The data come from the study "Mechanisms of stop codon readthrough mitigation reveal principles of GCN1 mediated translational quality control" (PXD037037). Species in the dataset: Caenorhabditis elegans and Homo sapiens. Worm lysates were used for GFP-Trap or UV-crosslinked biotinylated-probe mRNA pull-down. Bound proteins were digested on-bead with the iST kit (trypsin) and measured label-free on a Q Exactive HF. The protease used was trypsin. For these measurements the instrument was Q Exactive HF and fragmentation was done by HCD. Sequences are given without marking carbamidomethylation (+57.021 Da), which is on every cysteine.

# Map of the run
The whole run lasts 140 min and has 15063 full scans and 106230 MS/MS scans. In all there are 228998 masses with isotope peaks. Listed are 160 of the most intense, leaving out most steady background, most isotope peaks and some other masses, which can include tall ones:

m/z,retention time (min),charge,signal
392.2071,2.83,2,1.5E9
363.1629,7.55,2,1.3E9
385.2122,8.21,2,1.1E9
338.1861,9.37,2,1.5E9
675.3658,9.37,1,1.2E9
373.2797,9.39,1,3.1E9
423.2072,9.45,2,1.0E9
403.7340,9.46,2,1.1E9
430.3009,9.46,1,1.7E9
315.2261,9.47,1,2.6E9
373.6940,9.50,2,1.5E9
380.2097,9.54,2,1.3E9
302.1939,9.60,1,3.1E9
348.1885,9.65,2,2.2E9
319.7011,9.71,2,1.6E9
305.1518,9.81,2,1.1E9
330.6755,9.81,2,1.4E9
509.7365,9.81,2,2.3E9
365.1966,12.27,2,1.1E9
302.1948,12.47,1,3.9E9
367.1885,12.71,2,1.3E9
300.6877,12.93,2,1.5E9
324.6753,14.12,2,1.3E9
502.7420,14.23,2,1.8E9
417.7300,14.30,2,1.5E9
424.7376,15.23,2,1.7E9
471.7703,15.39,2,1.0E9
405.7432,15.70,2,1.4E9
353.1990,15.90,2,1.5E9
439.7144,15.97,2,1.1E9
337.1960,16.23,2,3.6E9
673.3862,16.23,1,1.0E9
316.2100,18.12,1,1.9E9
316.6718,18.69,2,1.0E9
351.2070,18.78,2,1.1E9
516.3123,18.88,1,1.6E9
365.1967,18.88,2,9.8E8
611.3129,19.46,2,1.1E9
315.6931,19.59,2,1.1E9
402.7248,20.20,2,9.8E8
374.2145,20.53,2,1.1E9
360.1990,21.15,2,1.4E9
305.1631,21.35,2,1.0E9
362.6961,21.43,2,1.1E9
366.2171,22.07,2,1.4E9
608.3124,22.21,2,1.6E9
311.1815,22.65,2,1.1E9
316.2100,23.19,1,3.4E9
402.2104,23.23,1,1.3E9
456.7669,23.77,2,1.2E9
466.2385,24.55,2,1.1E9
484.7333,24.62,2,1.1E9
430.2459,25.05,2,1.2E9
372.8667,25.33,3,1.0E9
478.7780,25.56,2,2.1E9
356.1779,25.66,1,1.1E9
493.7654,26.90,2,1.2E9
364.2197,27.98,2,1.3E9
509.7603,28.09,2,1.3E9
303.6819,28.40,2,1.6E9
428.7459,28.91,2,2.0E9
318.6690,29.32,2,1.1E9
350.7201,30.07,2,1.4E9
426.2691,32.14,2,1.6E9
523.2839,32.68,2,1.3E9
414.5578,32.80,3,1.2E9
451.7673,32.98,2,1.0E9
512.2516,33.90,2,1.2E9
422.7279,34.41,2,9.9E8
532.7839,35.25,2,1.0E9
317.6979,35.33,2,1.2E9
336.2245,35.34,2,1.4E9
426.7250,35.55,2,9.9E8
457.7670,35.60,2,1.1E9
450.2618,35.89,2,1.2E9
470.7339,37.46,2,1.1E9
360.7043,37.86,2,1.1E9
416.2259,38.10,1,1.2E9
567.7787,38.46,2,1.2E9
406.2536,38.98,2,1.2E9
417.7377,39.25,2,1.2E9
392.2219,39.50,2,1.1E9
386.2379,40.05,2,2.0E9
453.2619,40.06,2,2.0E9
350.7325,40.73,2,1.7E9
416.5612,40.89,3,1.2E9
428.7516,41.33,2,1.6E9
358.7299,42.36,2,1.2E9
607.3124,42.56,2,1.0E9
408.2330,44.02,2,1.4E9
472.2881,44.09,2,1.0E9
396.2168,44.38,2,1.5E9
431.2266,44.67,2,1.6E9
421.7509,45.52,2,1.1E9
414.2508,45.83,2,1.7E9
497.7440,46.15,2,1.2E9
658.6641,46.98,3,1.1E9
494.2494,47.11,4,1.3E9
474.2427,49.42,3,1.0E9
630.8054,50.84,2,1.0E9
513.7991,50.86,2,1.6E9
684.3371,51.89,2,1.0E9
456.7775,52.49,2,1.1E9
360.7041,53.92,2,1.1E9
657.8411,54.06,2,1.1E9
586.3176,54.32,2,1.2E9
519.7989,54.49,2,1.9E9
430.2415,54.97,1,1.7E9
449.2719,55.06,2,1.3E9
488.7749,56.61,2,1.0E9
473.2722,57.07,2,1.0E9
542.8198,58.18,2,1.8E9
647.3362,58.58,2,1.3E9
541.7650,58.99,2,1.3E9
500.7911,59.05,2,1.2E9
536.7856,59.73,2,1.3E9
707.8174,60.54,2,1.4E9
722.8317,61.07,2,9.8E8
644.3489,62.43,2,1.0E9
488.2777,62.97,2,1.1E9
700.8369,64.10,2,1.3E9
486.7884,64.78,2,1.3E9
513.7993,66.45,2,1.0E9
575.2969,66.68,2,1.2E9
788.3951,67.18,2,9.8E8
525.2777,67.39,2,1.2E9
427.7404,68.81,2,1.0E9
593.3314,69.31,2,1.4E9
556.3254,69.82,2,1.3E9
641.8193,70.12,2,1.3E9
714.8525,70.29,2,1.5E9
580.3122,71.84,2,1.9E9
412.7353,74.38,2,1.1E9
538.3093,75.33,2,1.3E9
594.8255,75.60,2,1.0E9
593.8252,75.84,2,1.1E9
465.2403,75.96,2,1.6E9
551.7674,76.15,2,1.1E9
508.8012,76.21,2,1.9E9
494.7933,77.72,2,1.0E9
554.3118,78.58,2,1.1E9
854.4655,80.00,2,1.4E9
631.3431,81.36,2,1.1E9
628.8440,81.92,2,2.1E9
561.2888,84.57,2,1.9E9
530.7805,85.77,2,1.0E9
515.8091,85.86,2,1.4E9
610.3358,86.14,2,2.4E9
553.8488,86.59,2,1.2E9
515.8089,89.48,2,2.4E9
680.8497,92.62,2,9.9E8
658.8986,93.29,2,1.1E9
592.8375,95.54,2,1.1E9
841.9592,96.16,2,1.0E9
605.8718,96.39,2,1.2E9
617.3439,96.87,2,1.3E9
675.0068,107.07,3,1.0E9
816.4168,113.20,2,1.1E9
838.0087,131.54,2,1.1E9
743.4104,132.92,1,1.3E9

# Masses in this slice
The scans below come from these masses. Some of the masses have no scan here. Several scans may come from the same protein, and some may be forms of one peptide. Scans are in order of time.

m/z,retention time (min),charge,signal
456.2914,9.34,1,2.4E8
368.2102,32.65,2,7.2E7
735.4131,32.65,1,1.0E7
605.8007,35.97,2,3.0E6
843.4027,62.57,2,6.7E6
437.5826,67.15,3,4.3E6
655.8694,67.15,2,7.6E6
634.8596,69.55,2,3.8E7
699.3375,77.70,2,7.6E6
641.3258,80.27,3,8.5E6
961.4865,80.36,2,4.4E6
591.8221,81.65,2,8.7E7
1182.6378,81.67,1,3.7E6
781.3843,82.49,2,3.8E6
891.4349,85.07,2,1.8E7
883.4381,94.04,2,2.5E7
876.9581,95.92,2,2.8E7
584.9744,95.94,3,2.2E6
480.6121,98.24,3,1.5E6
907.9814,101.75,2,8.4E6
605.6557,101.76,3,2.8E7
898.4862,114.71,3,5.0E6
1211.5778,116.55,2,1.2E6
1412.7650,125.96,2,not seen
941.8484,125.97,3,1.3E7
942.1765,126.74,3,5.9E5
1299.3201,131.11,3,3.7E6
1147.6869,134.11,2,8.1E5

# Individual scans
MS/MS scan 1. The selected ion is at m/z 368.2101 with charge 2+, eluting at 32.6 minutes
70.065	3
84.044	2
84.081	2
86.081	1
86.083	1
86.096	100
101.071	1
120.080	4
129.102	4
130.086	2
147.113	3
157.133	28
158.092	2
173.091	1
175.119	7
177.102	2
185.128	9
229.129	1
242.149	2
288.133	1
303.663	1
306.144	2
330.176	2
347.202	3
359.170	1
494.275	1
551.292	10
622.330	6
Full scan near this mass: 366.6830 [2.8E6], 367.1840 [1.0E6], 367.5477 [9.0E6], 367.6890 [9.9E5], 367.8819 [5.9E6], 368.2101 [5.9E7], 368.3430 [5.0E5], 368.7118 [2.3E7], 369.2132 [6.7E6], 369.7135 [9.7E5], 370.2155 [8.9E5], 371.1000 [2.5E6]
Fragment annotation:
86.096	imm. L/I
120.080	imm. F
157.133	a2
158.092	y1-NH3
173.091	TA internal
175.119	y1
185.128	b2
229.129	y2-NH3
242.149	b3
288.133	GFT-H2O internal
306.144	GFT internal
330.176	y3-NH3
347.202	y3
494.275	y4
551.292	y5
622.330	y6
Rank 1: LAGFTAR, probability 99%

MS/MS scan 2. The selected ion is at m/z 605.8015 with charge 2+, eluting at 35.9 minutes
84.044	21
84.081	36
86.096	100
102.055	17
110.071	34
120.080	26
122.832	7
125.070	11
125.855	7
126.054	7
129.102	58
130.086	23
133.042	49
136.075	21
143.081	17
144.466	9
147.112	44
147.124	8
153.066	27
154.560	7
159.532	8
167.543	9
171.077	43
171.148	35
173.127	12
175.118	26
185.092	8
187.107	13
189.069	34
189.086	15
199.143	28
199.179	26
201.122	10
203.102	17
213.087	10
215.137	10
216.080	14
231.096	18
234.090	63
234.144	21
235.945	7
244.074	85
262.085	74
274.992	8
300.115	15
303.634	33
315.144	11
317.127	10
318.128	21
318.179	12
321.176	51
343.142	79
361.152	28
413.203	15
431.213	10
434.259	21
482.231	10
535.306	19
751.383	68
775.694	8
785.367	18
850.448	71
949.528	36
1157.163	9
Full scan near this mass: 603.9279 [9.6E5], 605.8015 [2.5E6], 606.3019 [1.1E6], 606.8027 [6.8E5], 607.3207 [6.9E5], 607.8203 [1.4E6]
Fragment annotation:
84.044	imm. E-H2O
84.081	imm. K-NH3
86.096	imm. L/I
102.055	imm. E
129.102	y1-H2O
130.086	y1-NH3
133.042	a1
147.112	y1
171.148	VV-CO internal
173.127	TV-CO internal
187.107	VS internal
199.143	VV internal
201.122	TV internal
203.102	ET-CO internal
213.087	ET-H2O internal
215.137	TI internal
231.096	ET internal
234.090	a2
234.144	y2
244.074	b2-H2O
262.085	b2
318.128	SET internal
321.176	y3
343.142	b3-H2O
361.152	b3
431.213	SETI internal
434.259	y4
535.306	y5
751.383	y7
850.448	y8
949.528	y9
Rank 1: CTVVSETISSK, probability 99%

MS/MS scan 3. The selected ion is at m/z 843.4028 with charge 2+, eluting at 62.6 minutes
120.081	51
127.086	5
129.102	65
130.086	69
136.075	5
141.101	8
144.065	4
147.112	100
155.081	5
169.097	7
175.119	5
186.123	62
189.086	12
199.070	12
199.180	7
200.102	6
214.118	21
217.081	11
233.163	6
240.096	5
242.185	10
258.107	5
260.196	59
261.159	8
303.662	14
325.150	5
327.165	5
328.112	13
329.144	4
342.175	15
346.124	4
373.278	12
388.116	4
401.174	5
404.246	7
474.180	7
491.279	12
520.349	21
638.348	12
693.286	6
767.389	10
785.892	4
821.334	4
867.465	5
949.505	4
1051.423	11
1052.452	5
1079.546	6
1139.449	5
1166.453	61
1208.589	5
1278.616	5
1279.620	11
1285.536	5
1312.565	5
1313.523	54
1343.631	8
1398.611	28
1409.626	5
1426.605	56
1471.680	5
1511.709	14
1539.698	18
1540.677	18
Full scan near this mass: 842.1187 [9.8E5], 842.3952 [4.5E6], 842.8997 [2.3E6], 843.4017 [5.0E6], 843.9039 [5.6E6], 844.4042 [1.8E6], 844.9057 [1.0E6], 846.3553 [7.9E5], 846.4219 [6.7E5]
Fragment annotation:
120.081	imm. F
129.102	y1-H2O
130.086	y1-NH3
136.075	imm. Y
147.112	y1
189.086	a2
199.070	b2-H2O
217.081	b2
233.163	FL-CO internal
240.096	EQ-H2O internal
242.185	y2-H2O
258.107	EQ internal
260.196	y2
261.159	FL internal
328.112	b3-H2O
346.124	b3
373.278	y3
401.174	RED internal
474.180	b4
520.349	y4
785.892	y12++
1051.423	b8
1166.453	b9
1285.536	a10
1313.523	b10
1398.611	a11
1426.605	b11
1539.698	b12
Rank 1: DTEQYEREDFLIK, probability 99%

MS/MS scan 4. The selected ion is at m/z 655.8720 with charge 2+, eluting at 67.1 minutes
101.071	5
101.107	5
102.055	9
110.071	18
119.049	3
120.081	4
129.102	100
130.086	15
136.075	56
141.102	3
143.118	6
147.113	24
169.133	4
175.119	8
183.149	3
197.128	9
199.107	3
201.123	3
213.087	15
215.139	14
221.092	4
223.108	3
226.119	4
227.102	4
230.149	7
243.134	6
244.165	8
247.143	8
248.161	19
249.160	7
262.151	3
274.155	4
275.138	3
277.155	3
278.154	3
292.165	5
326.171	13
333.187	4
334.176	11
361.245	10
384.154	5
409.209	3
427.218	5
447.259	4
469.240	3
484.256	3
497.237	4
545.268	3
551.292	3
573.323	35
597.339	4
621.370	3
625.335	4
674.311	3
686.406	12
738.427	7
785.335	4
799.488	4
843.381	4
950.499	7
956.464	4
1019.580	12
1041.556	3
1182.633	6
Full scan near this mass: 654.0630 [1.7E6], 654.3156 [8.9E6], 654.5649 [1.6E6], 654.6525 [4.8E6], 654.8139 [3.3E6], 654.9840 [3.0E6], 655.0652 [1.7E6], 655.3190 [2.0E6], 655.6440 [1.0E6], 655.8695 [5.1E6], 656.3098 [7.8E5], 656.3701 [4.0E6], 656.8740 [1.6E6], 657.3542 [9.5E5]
Fragment annotation:
101.107	a1
129.102	y1-H2O
130.086	y1-NH3
136.075	imm. Y
147.113	y1
197.128	IT-H2O internal
213.087	PD internal
215.139	IT internal
221.092	YG internal
230.149	y2-H2O
248.161	y2
249.160	YI-CO internal
274.155	b2-H2O
275.138	b2-NH3
277.155	YI internal
292.165	b2
326.171	LPD internal
334.176	GYI internal
361.245	y3
384.154	YGY internal
427.218	PDIT internal
447.259	GYIL internal
497.237	YGYI internal
573.323	y5
597.339	a5
625.335	b5
686.406	y6
738.427	b6
799.488	y7
950.499	b8
1019.580	y9
1182.633	y10
Rank 1: KYGYILPDITK, probability 99%

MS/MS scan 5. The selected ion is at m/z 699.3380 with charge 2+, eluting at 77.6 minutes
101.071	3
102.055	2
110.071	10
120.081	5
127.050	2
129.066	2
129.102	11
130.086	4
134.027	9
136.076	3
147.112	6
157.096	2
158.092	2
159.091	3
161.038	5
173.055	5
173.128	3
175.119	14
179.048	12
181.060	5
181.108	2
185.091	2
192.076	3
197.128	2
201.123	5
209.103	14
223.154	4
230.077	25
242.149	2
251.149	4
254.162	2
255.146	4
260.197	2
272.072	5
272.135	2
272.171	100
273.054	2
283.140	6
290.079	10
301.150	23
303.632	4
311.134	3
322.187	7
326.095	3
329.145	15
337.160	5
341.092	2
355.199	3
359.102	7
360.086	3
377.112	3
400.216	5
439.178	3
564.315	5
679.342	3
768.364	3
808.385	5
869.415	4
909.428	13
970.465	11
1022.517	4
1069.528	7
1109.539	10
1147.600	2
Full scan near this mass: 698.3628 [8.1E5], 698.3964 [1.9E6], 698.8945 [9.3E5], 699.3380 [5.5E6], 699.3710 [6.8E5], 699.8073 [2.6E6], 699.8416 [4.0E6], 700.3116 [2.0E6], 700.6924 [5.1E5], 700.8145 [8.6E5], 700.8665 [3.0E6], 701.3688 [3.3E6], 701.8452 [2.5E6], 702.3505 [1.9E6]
Fragment annotation:
120.081	imm. F
129.102	GV-CO internal
136.076	imm. Y
157.096	GV internal
158.092	y1-NH3
173.055	b2
173.128	VT-CO internal
175.119	y1
201.123	VT internal
230.077	b3
254.162	y2-H2O
255.146	y2-NH3
272.171	y2
301.150	a4
311.134	b4-H2O
329.145	b4
768.364	y6
869.415	y7
970.465	y8
1069.528	y9
Rank 1: N[+0.9840]GGVVTTAFYDPR, probability 95%

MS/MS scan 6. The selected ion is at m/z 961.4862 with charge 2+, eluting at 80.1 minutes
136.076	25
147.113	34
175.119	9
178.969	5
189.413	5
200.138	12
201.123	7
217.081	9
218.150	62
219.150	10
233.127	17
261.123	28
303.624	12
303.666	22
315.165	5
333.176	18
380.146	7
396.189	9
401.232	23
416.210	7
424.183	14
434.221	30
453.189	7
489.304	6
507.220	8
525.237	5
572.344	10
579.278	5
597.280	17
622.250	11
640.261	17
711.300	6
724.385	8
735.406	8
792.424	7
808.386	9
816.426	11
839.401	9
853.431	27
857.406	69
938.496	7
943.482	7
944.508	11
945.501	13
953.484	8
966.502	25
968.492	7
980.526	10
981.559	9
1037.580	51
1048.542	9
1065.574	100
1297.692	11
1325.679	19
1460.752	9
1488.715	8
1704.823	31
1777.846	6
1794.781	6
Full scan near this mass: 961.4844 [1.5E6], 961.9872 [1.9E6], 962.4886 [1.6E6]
Fragment annotation:
136.076	imm. Y
147.113	y1
200.138	y2-H2O
201.123	y2-NH3
217.081	TD internal
218.150	y2
233.127	PY-CO internal
261.123	PY internal
315.165	y3-H2O
333.176	y3
380.146	YTD internal
401.232	b3
416.210	y4-H2O
424.183	PYY internal
434.221	y4
525.237	PYYT internal
579.278	y5-H2O
597.280	y5
640.261	PYYTD internal
711.300	PYYTDA internal
724.385	b6
839.401	y7-H2O
853.431	b7
857.406	y7
966.502	b8
1037.580	a9
1048.542	b9-NH3
1065.574	b9
1297.692	a11
1325.679	b11
1704.823	b14
Rank 1: RMLPPEELVPYYTDAK, probability 99%

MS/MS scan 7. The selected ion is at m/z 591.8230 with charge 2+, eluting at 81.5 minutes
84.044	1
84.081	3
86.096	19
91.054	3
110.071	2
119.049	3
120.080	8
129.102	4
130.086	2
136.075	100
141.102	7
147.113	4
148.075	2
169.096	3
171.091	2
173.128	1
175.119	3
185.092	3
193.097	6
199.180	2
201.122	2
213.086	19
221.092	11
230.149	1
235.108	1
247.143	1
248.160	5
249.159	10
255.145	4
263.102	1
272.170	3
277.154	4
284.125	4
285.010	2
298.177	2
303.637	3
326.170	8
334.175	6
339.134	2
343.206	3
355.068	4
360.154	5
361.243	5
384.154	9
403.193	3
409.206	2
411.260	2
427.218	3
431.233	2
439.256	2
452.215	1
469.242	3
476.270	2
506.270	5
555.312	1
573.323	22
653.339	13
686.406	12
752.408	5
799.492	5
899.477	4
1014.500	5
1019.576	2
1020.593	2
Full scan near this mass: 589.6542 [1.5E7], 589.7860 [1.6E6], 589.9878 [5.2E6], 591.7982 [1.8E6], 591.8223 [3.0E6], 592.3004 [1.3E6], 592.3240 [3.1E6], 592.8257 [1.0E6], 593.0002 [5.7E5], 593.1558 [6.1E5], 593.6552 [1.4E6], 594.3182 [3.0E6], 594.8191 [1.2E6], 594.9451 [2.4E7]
Relative to scan 4, the neutral mass is about 128.10 Da lighter. Recurring here: that scan's y1, y2, y3, y5, y6, y7 and y9.
Fragment annotation:
84.081	imm. K-NH3
86.096	imm. L/I
129.102	y1-H2O
130.086	y1-NH3
136.075	imm. Y
147.113	y1
185.092	PD-CO internal
193.097	a2
213.086	PD internal
221.092	b2
230.149	y2-H2O
248.160	y2
249.159	YI-CO internal
277.154	YI internal
326.170	LPD internal
334.175	GYI internal
361.243	y3
384.154	b3
427.218	PDIT internal
439.256	ILPD internal
476.270	y4
555.312	y5-H2O
573.323	y5
686.406	y6
799.492	y7
1019.576	y9
Rank 1: YGYILPDITK, probability 99%

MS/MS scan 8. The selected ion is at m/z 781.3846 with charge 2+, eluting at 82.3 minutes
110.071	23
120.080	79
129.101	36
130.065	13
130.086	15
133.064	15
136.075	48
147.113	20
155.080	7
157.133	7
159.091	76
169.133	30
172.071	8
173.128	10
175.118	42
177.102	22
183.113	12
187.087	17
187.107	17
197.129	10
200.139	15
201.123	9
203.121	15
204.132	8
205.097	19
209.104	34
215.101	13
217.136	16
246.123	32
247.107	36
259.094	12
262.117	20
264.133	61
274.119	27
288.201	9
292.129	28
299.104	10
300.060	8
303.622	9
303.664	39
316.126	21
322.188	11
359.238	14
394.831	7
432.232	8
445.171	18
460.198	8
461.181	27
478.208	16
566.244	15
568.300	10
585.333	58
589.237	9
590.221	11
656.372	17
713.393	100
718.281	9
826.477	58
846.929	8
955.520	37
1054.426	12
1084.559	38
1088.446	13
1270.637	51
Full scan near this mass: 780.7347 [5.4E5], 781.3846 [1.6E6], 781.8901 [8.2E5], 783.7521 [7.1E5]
Fragment annotation:
136.075	imm. Y
159.091	imm. W
175.118	y1
259.094	EE internal
264.133	a2
274.119	b2-H2O
288.201	y2
292.129	b2
316.126	WE internal
359.238	y3
445.171	WEE internal
460.198	b3-H2O
461.181	b3-NH3
478.208	b3
585.333	y5
589.237	b4-H2O
590.221	b4-NH3
656.372	y6
713.393	y7
718.281	b5-H2O
826.477	y8
955.520	y9
1084.559	y10
1270.637	y11
Rank 1: QYWEELGAPEALR, probability 99%

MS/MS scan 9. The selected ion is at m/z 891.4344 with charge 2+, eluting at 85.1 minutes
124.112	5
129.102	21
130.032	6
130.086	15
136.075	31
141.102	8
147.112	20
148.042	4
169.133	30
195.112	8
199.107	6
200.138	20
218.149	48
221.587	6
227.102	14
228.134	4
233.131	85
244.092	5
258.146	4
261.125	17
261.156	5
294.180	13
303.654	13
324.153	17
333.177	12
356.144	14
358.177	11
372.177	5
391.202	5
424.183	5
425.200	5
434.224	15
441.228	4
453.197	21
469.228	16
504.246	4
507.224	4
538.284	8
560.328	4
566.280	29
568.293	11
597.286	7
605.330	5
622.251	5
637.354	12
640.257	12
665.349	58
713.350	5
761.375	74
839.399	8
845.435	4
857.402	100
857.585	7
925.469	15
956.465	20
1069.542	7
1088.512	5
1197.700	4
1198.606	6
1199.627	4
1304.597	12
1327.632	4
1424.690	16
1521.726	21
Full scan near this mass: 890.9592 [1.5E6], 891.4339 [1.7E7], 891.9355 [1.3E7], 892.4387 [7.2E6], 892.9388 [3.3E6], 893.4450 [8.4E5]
Against scan 6, the neutral mass is about 140.10 Da lighter. Shared peaks include that scan's y1, y2, y3, y4, y5 and y7. Moved by the same mass: scan 6's b3 to 261.125 (b2 here), b9 to 925.469 (b8 here).
Fragment annotation:
129.102	y1-H2O
130.086	y1-NH3
136.075	imm. Y
147.112	y1
195.112	PP internal
199.107	PE-CO internal
200.138	y2-H2O
218.149	y2
227.102	PE internal
233.131	a2
261.125	b2
294.180	b3-CH4SO
324.153	PPE internal
333.177	y3
356.144	PEE internal
358.177	b3
372.177	EEL internal
424.183	PYY internal
434.224	y4
453.197	PPEE internal
469.228	PEEL internal
566.280	PPEEL internal
568.293	PEELV internal
597.286	y5
640.257	PYYTD internal
665.349	PPEELV internal
761.375	y13++
839.399	y7-H2O
857.402	y7
925.469	b8
956.465	y8
1069.542	y9
1198.606	y10
1327.632	y11
1424.690	y12
1521.726	y13
Rank 1: M[+15.9949]LPPEELVPYYTDAK, probability 99%

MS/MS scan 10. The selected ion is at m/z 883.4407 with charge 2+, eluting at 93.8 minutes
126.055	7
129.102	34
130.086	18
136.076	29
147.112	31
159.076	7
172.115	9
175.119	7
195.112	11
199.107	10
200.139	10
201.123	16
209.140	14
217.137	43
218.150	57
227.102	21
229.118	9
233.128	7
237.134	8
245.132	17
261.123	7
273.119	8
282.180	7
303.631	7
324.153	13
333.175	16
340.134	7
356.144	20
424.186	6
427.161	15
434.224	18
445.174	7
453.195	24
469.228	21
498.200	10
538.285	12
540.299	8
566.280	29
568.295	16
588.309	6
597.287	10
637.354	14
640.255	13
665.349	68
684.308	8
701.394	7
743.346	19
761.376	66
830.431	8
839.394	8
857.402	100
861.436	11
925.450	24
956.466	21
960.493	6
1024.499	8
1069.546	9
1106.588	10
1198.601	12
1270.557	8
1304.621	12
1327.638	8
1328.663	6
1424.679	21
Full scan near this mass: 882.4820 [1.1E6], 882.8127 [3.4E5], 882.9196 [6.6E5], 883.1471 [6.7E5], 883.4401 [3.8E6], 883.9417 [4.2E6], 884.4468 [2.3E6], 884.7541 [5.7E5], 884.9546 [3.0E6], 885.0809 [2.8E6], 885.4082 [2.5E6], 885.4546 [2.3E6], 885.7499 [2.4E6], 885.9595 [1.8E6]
Compared with scan 9, this peptide measures about 15.99 Da lighter. The peaks in common include scan 9's y5, y7, y8, y9, y10, y11, y12 and y13++. Shifted by that mass: scan 9's b2 to 245.132.
Fragment annotation:
129.102	y1-H2O
130.086	y1-NH3
136.076	imm. Y
147.112	y1
195.112	PP internal
199.107	PE-CO internal
200.139	y2-H2O
201.123	y2-NH3
217.137	a2
218.150	y2
227.102	PE internal
233.128	PY-CO internal
245.132	b2
261.123	PY internal
324.153	PPE internal
333.175	y3
356.144	PEE internal
424.186	PYY internal
434.224	y4
453.195	PPEE internal
469.228	PEEL internal
566.280	PPEEL internal
568.295	PEELV internal
597.287	y5
640.255	PYYTD internal
665.349	PPEELV internal
761.376	y13++
839.394	y7-H2O
857.402	y7
956.466	y8
1069.546	y9
1198.601	y10
1327.638	y11
1424.679	y12
Rank 1: MLPPEELVPYYTDAK, probability 99%

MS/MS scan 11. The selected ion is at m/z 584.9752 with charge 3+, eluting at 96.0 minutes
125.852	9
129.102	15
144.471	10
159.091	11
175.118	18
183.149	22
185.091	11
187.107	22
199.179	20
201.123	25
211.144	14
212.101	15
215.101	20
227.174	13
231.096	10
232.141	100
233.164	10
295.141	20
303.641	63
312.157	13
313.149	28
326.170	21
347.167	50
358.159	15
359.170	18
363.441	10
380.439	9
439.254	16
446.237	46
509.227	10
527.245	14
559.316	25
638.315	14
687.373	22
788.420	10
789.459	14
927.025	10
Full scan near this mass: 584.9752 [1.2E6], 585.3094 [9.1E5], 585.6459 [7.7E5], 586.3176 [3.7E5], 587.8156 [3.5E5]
Fragment annotation:
175.118	y1
183.149	PI-CO internal
185.091	PS internal
187.107	a2
211.144	PI internal
215.101	b2
232.141	y2
295.141	PSQ-H2O internal
312.157	b3
313.149	PSQ internal
326.170	PID internal
347.167	y3
439.254	PIDL internal
446.237	y4
509.227	b5-H2O
527.245	b5
559.316	y5
638.315	PSQPID internal
687.373	y6
788.420	y7
Rank 1: VDPSQPIDLTQLVN[+0.9840]GR, probability 99%

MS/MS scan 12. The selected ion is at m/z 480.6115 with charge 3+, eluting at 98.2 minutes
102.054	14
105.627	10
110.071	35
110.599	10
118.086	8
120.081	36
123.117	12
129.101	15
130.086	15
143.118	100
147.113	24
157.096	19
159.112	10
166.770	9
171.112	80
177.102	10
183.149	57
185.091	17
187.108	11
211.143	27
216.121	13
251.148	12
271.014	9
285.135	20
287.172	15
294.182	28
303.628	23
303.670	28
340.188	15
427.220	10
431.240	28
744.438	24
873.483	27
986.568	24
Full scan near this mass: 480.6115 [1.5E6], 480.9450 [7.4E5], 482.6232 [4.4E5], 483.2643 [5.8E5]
Fragment annotation:
102.054	imm. E
110.071	imm. H
120.081	imm. F
129.101	y1-H2O
130.086	y1-NH3
143.118	a2
147.113	y1
157.096	SP-CO internal
159.112	VS-CO internal
171.112	b2
183.149	PL-CO internal
185.091	SP internal
187.108	VS internal
211.143	PL internal
216.121	y3++
251.148	IH internal
285.135	HF internal
294.182	y2
340.188	PLE internal
427.220	SPLE internal
431.240	y3
744.438	y6
873.483	y7
986.568	y8
Rank 1: VAVSPLESLIHFK, probability 99%

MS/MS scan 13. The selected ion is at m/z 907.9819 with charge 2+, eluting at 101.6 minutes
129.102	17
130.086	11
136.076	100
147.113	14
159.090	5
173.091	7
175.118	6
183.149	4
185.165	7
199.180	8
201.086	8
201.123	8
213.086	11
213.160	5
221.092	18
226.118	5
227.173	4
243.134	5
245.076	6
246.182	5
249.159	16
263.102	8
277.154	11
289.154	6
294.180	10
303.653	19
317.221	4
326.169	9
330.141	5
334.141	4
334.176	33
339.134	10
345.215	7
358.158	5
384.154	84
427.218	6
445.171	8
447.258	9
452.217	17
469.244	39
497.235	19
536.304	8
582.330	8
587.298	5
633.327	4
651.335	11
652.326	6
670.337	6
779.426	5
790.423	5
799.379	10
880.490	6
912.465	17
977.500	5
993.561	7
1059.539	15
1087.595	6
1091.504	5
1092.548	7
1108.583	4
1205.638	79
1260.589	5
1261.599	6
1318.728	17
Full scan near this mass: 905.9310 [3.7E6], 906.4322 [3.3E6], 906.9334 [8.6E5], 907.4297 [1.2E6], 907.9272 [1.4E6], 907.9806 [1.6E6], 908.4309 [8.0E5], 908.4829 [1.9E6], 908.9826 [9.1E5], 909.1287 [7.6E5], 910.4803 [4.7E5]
Against scan 7, the neutral mass is about 632.32 Da heavier. Recurring here: that scan's b2, b3 and y1. Moved by the same mass: that scan's y3 to 993.561 (y8 here), y4 to 1108.583 (y9 here), y5 to 1205.638 (y10 here), y6 to 1318.728 (y11 here).
Fragment annotation:
129.102	y1-H2O
130.086	y1-NH3
136.076	imm. Y
147.113	y1
199.180	IL-CO internal
213.086	PD internal
221.092	b2
227.173	IL internal
243.134	EL internal
245.076	DE internal
277.154	y2-NH3
294.180	y2
326.169	LPD internal
334.176	GYI internal
358.158	DEL internal
384.154	b3
427.218	PDIT internal
447.258	GYIL internal
469.244	a4
497.235	b4
536.304	y4
633.327	y5-H2O
651.335	y5
670.337	PDITKD internal
779.426	y6
993.561	y8
1108.583	y9
1205.638	y10
1318.728	y11
Rank 1: YGYILPDITKDELFK, probability 99%

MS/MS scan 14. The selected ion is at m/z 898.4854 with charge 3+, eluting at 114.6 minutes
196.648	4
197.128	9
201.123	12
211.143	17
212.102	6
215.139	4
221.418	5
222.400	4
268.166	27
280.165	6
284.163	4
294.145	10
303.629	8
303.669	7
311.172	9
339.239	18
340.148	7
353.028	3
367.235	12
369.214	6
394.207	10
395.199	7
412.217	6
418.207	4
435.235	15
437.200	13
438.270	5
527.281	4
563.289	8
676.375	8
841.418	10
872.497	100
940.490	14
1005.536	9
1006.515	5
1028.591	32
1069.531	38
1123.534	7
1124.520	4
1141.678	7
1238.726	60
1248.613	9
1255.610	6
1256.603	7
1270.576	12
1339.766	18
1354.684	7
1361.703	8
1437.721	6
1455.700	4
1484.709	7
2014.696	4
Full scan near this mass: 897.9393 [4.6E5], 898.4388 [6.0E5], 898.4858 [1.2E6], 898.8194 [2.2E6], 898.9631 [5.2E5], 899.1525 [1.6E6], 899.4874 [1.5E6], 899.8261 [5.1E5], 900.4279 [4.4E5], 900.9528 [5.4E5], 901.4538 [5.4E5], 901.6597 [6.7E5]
Fragment annotation:
197.128	VP internal
201.123	IS internal
211.143	PL internal
268.166	PLG internal
367.235	PLGV internal
369.214	TPLG internal
412.217	b8-H2O++
418.207	y3-NH3
435.235	y3
438.270	PVIQ internal
563.289	y4
676.375	y5
841.418	b8
872.497	y7
940.490	b9
1005.536	b10-CH4SO
1028.591	y9
1069.531	b10
1141.678	y10
1238.726	y11
1255.610	b11
1256.603	b11 iso1
1339.766	y12
1354.684	b12
1437.721	b13-H2O
Rank 1: LISHM[+15.9949]GSVVEWVTPLGVPVIQPYR, probability 99%

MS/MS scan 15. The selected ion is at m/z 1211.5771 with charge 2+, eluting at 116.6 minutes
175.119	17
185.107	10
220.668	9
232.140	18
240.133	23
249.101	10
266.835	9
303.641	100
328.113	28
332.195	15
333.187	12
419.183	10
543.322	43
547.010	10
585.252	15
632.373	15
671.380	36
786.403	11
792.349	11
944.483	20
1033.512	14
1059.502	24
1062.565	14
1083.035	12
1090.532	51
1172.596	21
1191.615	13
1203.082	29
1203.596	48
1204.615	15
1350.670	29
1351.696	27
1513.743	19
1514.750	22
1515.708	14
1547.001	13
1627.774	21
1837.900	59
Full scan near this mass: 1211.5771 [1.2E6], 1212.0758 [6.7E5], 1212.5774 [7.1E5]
Fragment annotation:
175.119	y1
232.140	y2
332.195	b3
333.187	y3
543.322	y5
671.380	y6
786.403	y7
944.483	y9
1059.502	y10
1172.596	y11
1515.708	y14
Rank 1: LAFAEEVM[+15.9949]DDILDSADQPLTGR, probability 99%

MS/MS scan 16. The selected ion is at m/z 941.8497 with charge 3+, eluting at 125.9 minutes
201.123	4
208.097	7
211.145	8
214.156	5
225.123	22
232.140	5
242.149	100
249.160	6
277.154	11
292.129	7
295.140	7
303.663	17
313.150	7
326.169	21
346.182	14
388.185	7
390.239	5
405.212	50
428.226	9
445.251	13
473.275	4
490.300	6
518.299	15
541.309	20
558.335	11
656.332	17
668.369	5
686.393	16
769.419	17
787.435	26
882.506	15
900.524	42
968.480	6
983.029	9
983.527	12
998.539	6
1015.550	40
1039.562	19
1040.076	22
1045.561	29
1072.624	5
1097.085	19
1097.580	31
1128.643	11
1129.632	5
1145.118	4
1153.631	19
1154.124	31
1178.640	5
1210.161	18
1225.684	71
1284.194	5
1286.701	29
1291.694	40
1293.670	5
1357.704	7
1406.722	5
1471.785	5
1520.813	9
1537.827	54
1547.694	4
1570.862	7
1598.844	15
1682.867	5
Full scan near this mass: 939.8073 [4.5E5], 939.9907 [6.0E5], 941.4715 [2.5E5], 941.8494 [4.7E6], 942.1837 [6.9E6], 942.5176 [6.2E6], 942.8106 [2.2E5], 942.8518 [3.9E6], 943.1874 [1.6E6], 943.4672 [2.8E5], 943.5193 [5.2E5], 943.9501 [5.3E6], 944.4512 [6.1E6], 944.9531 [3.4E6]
Fragment annotation:
211.145	PI internal
214.156	a2
225.123	b2-NH3
232.140	y2
242.149	b2
249.160	YL-CO internal
277.154	YL internal
292.129	QY internal
295.140	PSQ-H2O internal
313.150	PSQ internal
326.169	PID internal
346.182	y3
388.185	b3-NH3
390.239	YLI internal
405.212	b3
428.226	y4-NH3
445.251	y4
490.300	a4
518.299	b4
541.309	y5-NH3
558.335	y5
668.369	y12-H2O++
686.393	y6
769.419	y14++
787.435	y7
882.506	y8-H2O
900.524	y8
983.029	y18++
983.527	y18++ iso1
1015.550	y9
1039.562	y19++
1072.624	b9
1097.085	y20++
1097.580	y20++ iso1
1128.643	y10
1145.118	y21-NH3++
1153.631	y21++
1154.124	y21++ iso1
1210.161	y22++
1225.684	y11
1286.701	b11
1291.694	y23++
1520.813	y14-NH3
1537.827	y14
1570.862	a14
1598.844	b14
Rank 1: LQYLIDLGRVDPSQPIDLTQLVNGR, probability 99%

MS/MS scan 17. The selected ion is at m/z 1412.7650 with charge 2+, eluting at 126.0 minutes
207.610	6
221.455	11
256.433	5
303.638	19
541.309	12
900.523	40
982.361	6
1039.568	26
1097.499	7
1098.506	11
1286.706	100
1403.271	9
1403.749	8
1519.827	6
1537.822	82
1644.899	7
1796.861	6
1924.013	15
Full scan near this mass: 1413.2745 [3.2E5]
Fragment annotation:
541.309	y5-NH3
900.523	y8
1039.568	y19++
1286.706	b11
1403.271	p-H2O++
1403.749	p-NH3++
1519.827	y14-H2O
1537.822	y14
1924.013	b17
Rank 1: LQYLIDLGRVDPSQPIDLTQLVNGR at M+1, probability 60%

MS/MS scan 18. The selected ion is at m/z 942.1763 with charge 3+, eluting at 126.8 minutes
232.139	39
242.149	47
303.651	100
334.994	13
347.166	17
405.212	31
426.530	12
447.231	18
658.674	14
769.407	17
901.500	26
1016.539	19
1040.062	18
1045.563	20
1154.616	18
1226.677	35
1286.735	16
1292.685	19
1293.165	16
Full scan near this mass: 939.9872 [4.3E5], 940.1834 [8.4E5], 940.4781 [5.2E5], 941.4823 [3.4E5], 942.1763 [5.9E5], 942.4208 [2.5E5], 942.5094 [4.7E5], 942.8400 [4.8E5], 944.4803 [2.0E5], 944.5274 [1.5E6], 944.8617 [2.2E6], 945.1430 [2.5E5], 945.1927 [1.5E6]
Compared with scan 16, this peptide measures about 0.98 Da heavier. Shared peaks include scan 16's b2, b3 and y2. Moved by the same mass, divided by the ion's charge: scan 16's y3 to 347.166, y8 to 901.500, y9 to 1016.539, y11 to 1226.677, y19++ to 1040.062.
Fragment annotation:
232.139	y2
242.149	b2
347.166	y3
405.212	b3
901.500	y8
1016.539	y9
1040.062	y19++
1226.677	y11
Rank 1: LQYLIDLGRVDPSQPIDLTQLVN[+0.9840]GR, probability 90%

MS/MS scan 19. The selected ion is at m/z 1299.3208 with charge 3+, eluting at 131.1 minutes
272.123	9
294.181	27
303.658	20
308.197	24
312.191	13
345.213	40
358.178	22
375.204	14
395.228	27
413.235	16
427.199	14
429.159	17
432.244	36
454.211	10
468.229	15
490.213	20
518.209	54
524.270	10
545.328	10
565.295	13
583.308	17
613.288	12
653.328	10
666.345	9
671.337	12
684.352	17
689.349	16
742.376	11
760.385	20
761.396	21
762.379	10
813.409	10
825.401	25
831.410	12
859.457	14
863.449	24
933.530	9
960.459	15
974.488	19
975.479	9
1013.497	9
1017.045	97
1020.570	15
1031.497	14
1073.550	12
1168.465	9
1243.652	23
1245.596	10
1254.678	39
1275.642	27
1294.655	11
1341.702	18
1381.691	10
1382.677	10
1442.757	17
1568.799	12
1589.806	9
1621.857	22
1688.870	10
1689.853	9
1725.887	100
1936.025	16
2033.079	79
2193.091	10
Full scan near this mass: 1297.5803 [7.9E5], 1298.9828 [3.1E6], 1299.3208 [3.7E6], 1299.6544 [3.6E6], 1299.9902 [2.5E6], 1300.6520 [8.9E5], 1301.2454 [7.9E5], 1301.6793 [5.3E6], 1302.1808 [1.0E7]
Fragment annotation:
272.123	b3
294.181	PTL-H2O internal
308.197	PPL internal
312.191	PTL internal
345.213	y3
358.178	PM[+15.9949]L internal
413.235	PTLT internal
432.244	y4
468.229	LCPP internal
518.209	PM[+15.9949]LC internal
545.328	y5
565.295	b6-H2O
583.308	b6
666.345	b7-H2O
684.352	b7
689.349	PTLTFE internal
813.409	b8-H2O
831.410	b8
863.449	y16++
933.530	y9
960.459	b9
1013.497	b10-H2O
1017.045	y19++
1020.570	y10
1031.497	b10
1245.596	b12
1254.678	y12
1275.642	y23++
1341.702	y13
1382.677	y25++
1442.757	y14
1725.887	y16
1936.025	y18
2033.079	y19
2193.091	y20
Rank 1: AAEPTLTFEAVDVPM[+15.9949]LCPPLPWTSPHSGAFLLSPTK at M+2, probability 98%

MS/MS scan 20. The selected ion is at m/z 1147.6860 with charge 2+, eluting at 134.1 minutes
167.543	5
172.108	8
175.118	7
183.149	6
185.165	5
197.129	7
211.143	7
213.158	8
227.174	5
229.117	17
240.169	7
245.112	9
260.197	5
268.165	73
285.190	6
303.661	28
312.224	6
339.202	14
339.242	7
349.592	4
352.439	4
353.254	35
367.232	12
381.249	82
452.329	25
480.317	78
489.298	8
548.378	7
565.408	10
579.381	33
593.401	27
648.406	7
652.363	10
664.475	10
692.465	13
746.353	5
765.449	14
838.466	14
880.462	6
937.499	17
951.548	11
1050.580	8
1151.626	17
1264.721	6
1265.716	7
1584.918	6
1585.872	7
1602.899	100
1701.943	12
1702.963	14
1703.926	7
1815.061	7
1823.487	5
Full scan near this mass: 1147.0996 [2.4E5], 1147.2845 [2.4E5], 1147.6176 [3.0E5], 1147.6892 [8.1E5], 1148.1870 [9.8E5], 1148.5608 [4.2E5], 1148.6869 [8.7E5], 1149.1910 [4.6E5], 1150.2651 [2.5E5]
Fragment annotation:
183.149	LP-CO internal
185.165	a2
197.129	VP internal
211.143	LP internal
213.158	b2
227.174	LL internal
229.117	DI internal
260.197	y2
268.165	LPG internal
339.202	PLQ internal
367.232	b4
381.249	LPGL internal
480.317	b5
489.298	y4
565.408	a6
593.401	b6
652.363	y5
664.475	a7
692.465	b7
765.449	y6
880.462	y7
937.499	y8
1050.580	y9
1151.626	y10
1264.721	y11
1265.716	y11 iso1
1584.918	y14-H2O
1585.872	y14-NH3
1602.899	y14
1815.061	y16
Rank 1: VLPGLLVPLQITLGDIYTQLK, probability 99%

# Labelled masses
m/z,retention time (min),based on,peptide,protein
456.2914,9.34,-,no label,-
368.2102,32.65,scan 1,LAGFTAR,ABCD3
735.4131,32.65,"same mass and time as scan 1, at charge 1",LAGFTAR,ABCD3
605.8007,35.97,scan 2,CTVVSETISSK,SPTY2D1
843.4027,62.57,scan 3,DTEQYEREDFLIK,PWP1
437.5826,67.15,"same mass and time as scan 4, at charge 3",KYGYILPDITK,MRPL15
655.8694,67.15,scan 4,KYGYILPDITK,MRPL15
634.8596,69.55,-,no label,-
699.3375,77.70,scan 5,N[+0.9840]GGVVTTAFYDPR,MRPL15
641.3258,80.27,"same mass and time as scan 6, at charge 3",RMLPPEELVPYYTDAK,MRPL15
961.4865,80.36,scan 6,RMLPPEELVPYYTDAK,MRPL15
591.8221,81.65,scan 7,YGYILPDITK,MRPL15
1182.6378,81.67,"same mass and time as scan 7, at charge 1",YGYILPDITK,MRPL15
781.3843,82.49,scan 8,QYWEELGAPEALR,POLRMT
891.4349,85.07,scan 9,M[+15.9949]LPPEELVPYYTDAK,MRPL15
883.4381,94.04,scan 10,MLPPEELVPYYTDAK,MRPL15
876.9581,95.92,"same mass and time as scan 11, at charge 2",VDPSQPIDLTQLVN[+0.9840]GR,MRPL15
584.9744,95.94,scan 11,VDPSQPIDLTQLVN[+0.9840]GR,MRPL15
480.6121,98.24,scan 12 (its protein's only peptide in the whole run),VAVSPLESLIHFK,C2CD3 (rests on one peptide)
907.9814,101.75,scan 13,YGYILPDITKDELFK,MRPL15
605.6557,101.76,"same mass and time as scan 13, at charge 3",YGYILPDITKDELFK,MRPL15
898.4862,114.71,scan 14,LISHM[+15.9949]GSVVEWVTPLGVPVIQPYR,POLRMT
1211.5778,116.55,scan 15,LAFAEEVM[+15.9949]DDILDSADQPLTGR,POLRMT
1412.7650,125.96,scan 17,LQYLIDLGRVDPSQPIDLTQLVNGR at M+1 (uncertain),"MRPL15, if the peptide is right"
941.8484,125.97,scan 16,LQYLIDLGRVDPSQPIDLTQLVNGR,MRPL15
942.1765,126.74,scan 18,LQYLIDLGRVDPSQPIDLTQLVN[+0.9840]GR,MRPL15
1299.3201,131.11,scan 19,AAEPTLTFEAVDVPM[+15.9949]LCPPLPWTSPHSGAFLLSPTK at M+2,POLRMT
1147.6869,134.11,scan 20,VLPGLLVPLQITLGDIYTQLK,RPAP2

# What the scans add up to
- Scans 4, 5, 6, 7, 9, 10, 11, 13, 16 and 18: 8 peptides of Large ribosomal subunit protein uL15m (MRPL15, Q9P015, Homo sapiens). These scans cover residues 101-125, 170-182, 203-218 and 239-254 of its 296 residues. Scan 17 may belong here too.
- Scans 8, 14, 15 and 19: 4 peptides of DNA-directed RNA polymerase, mitochondrial (POLRMT, O00411, Homo sapiens). These scans cover residues 551-563, 634-669, 861-882 and 1060-1083 of its 1230 residues.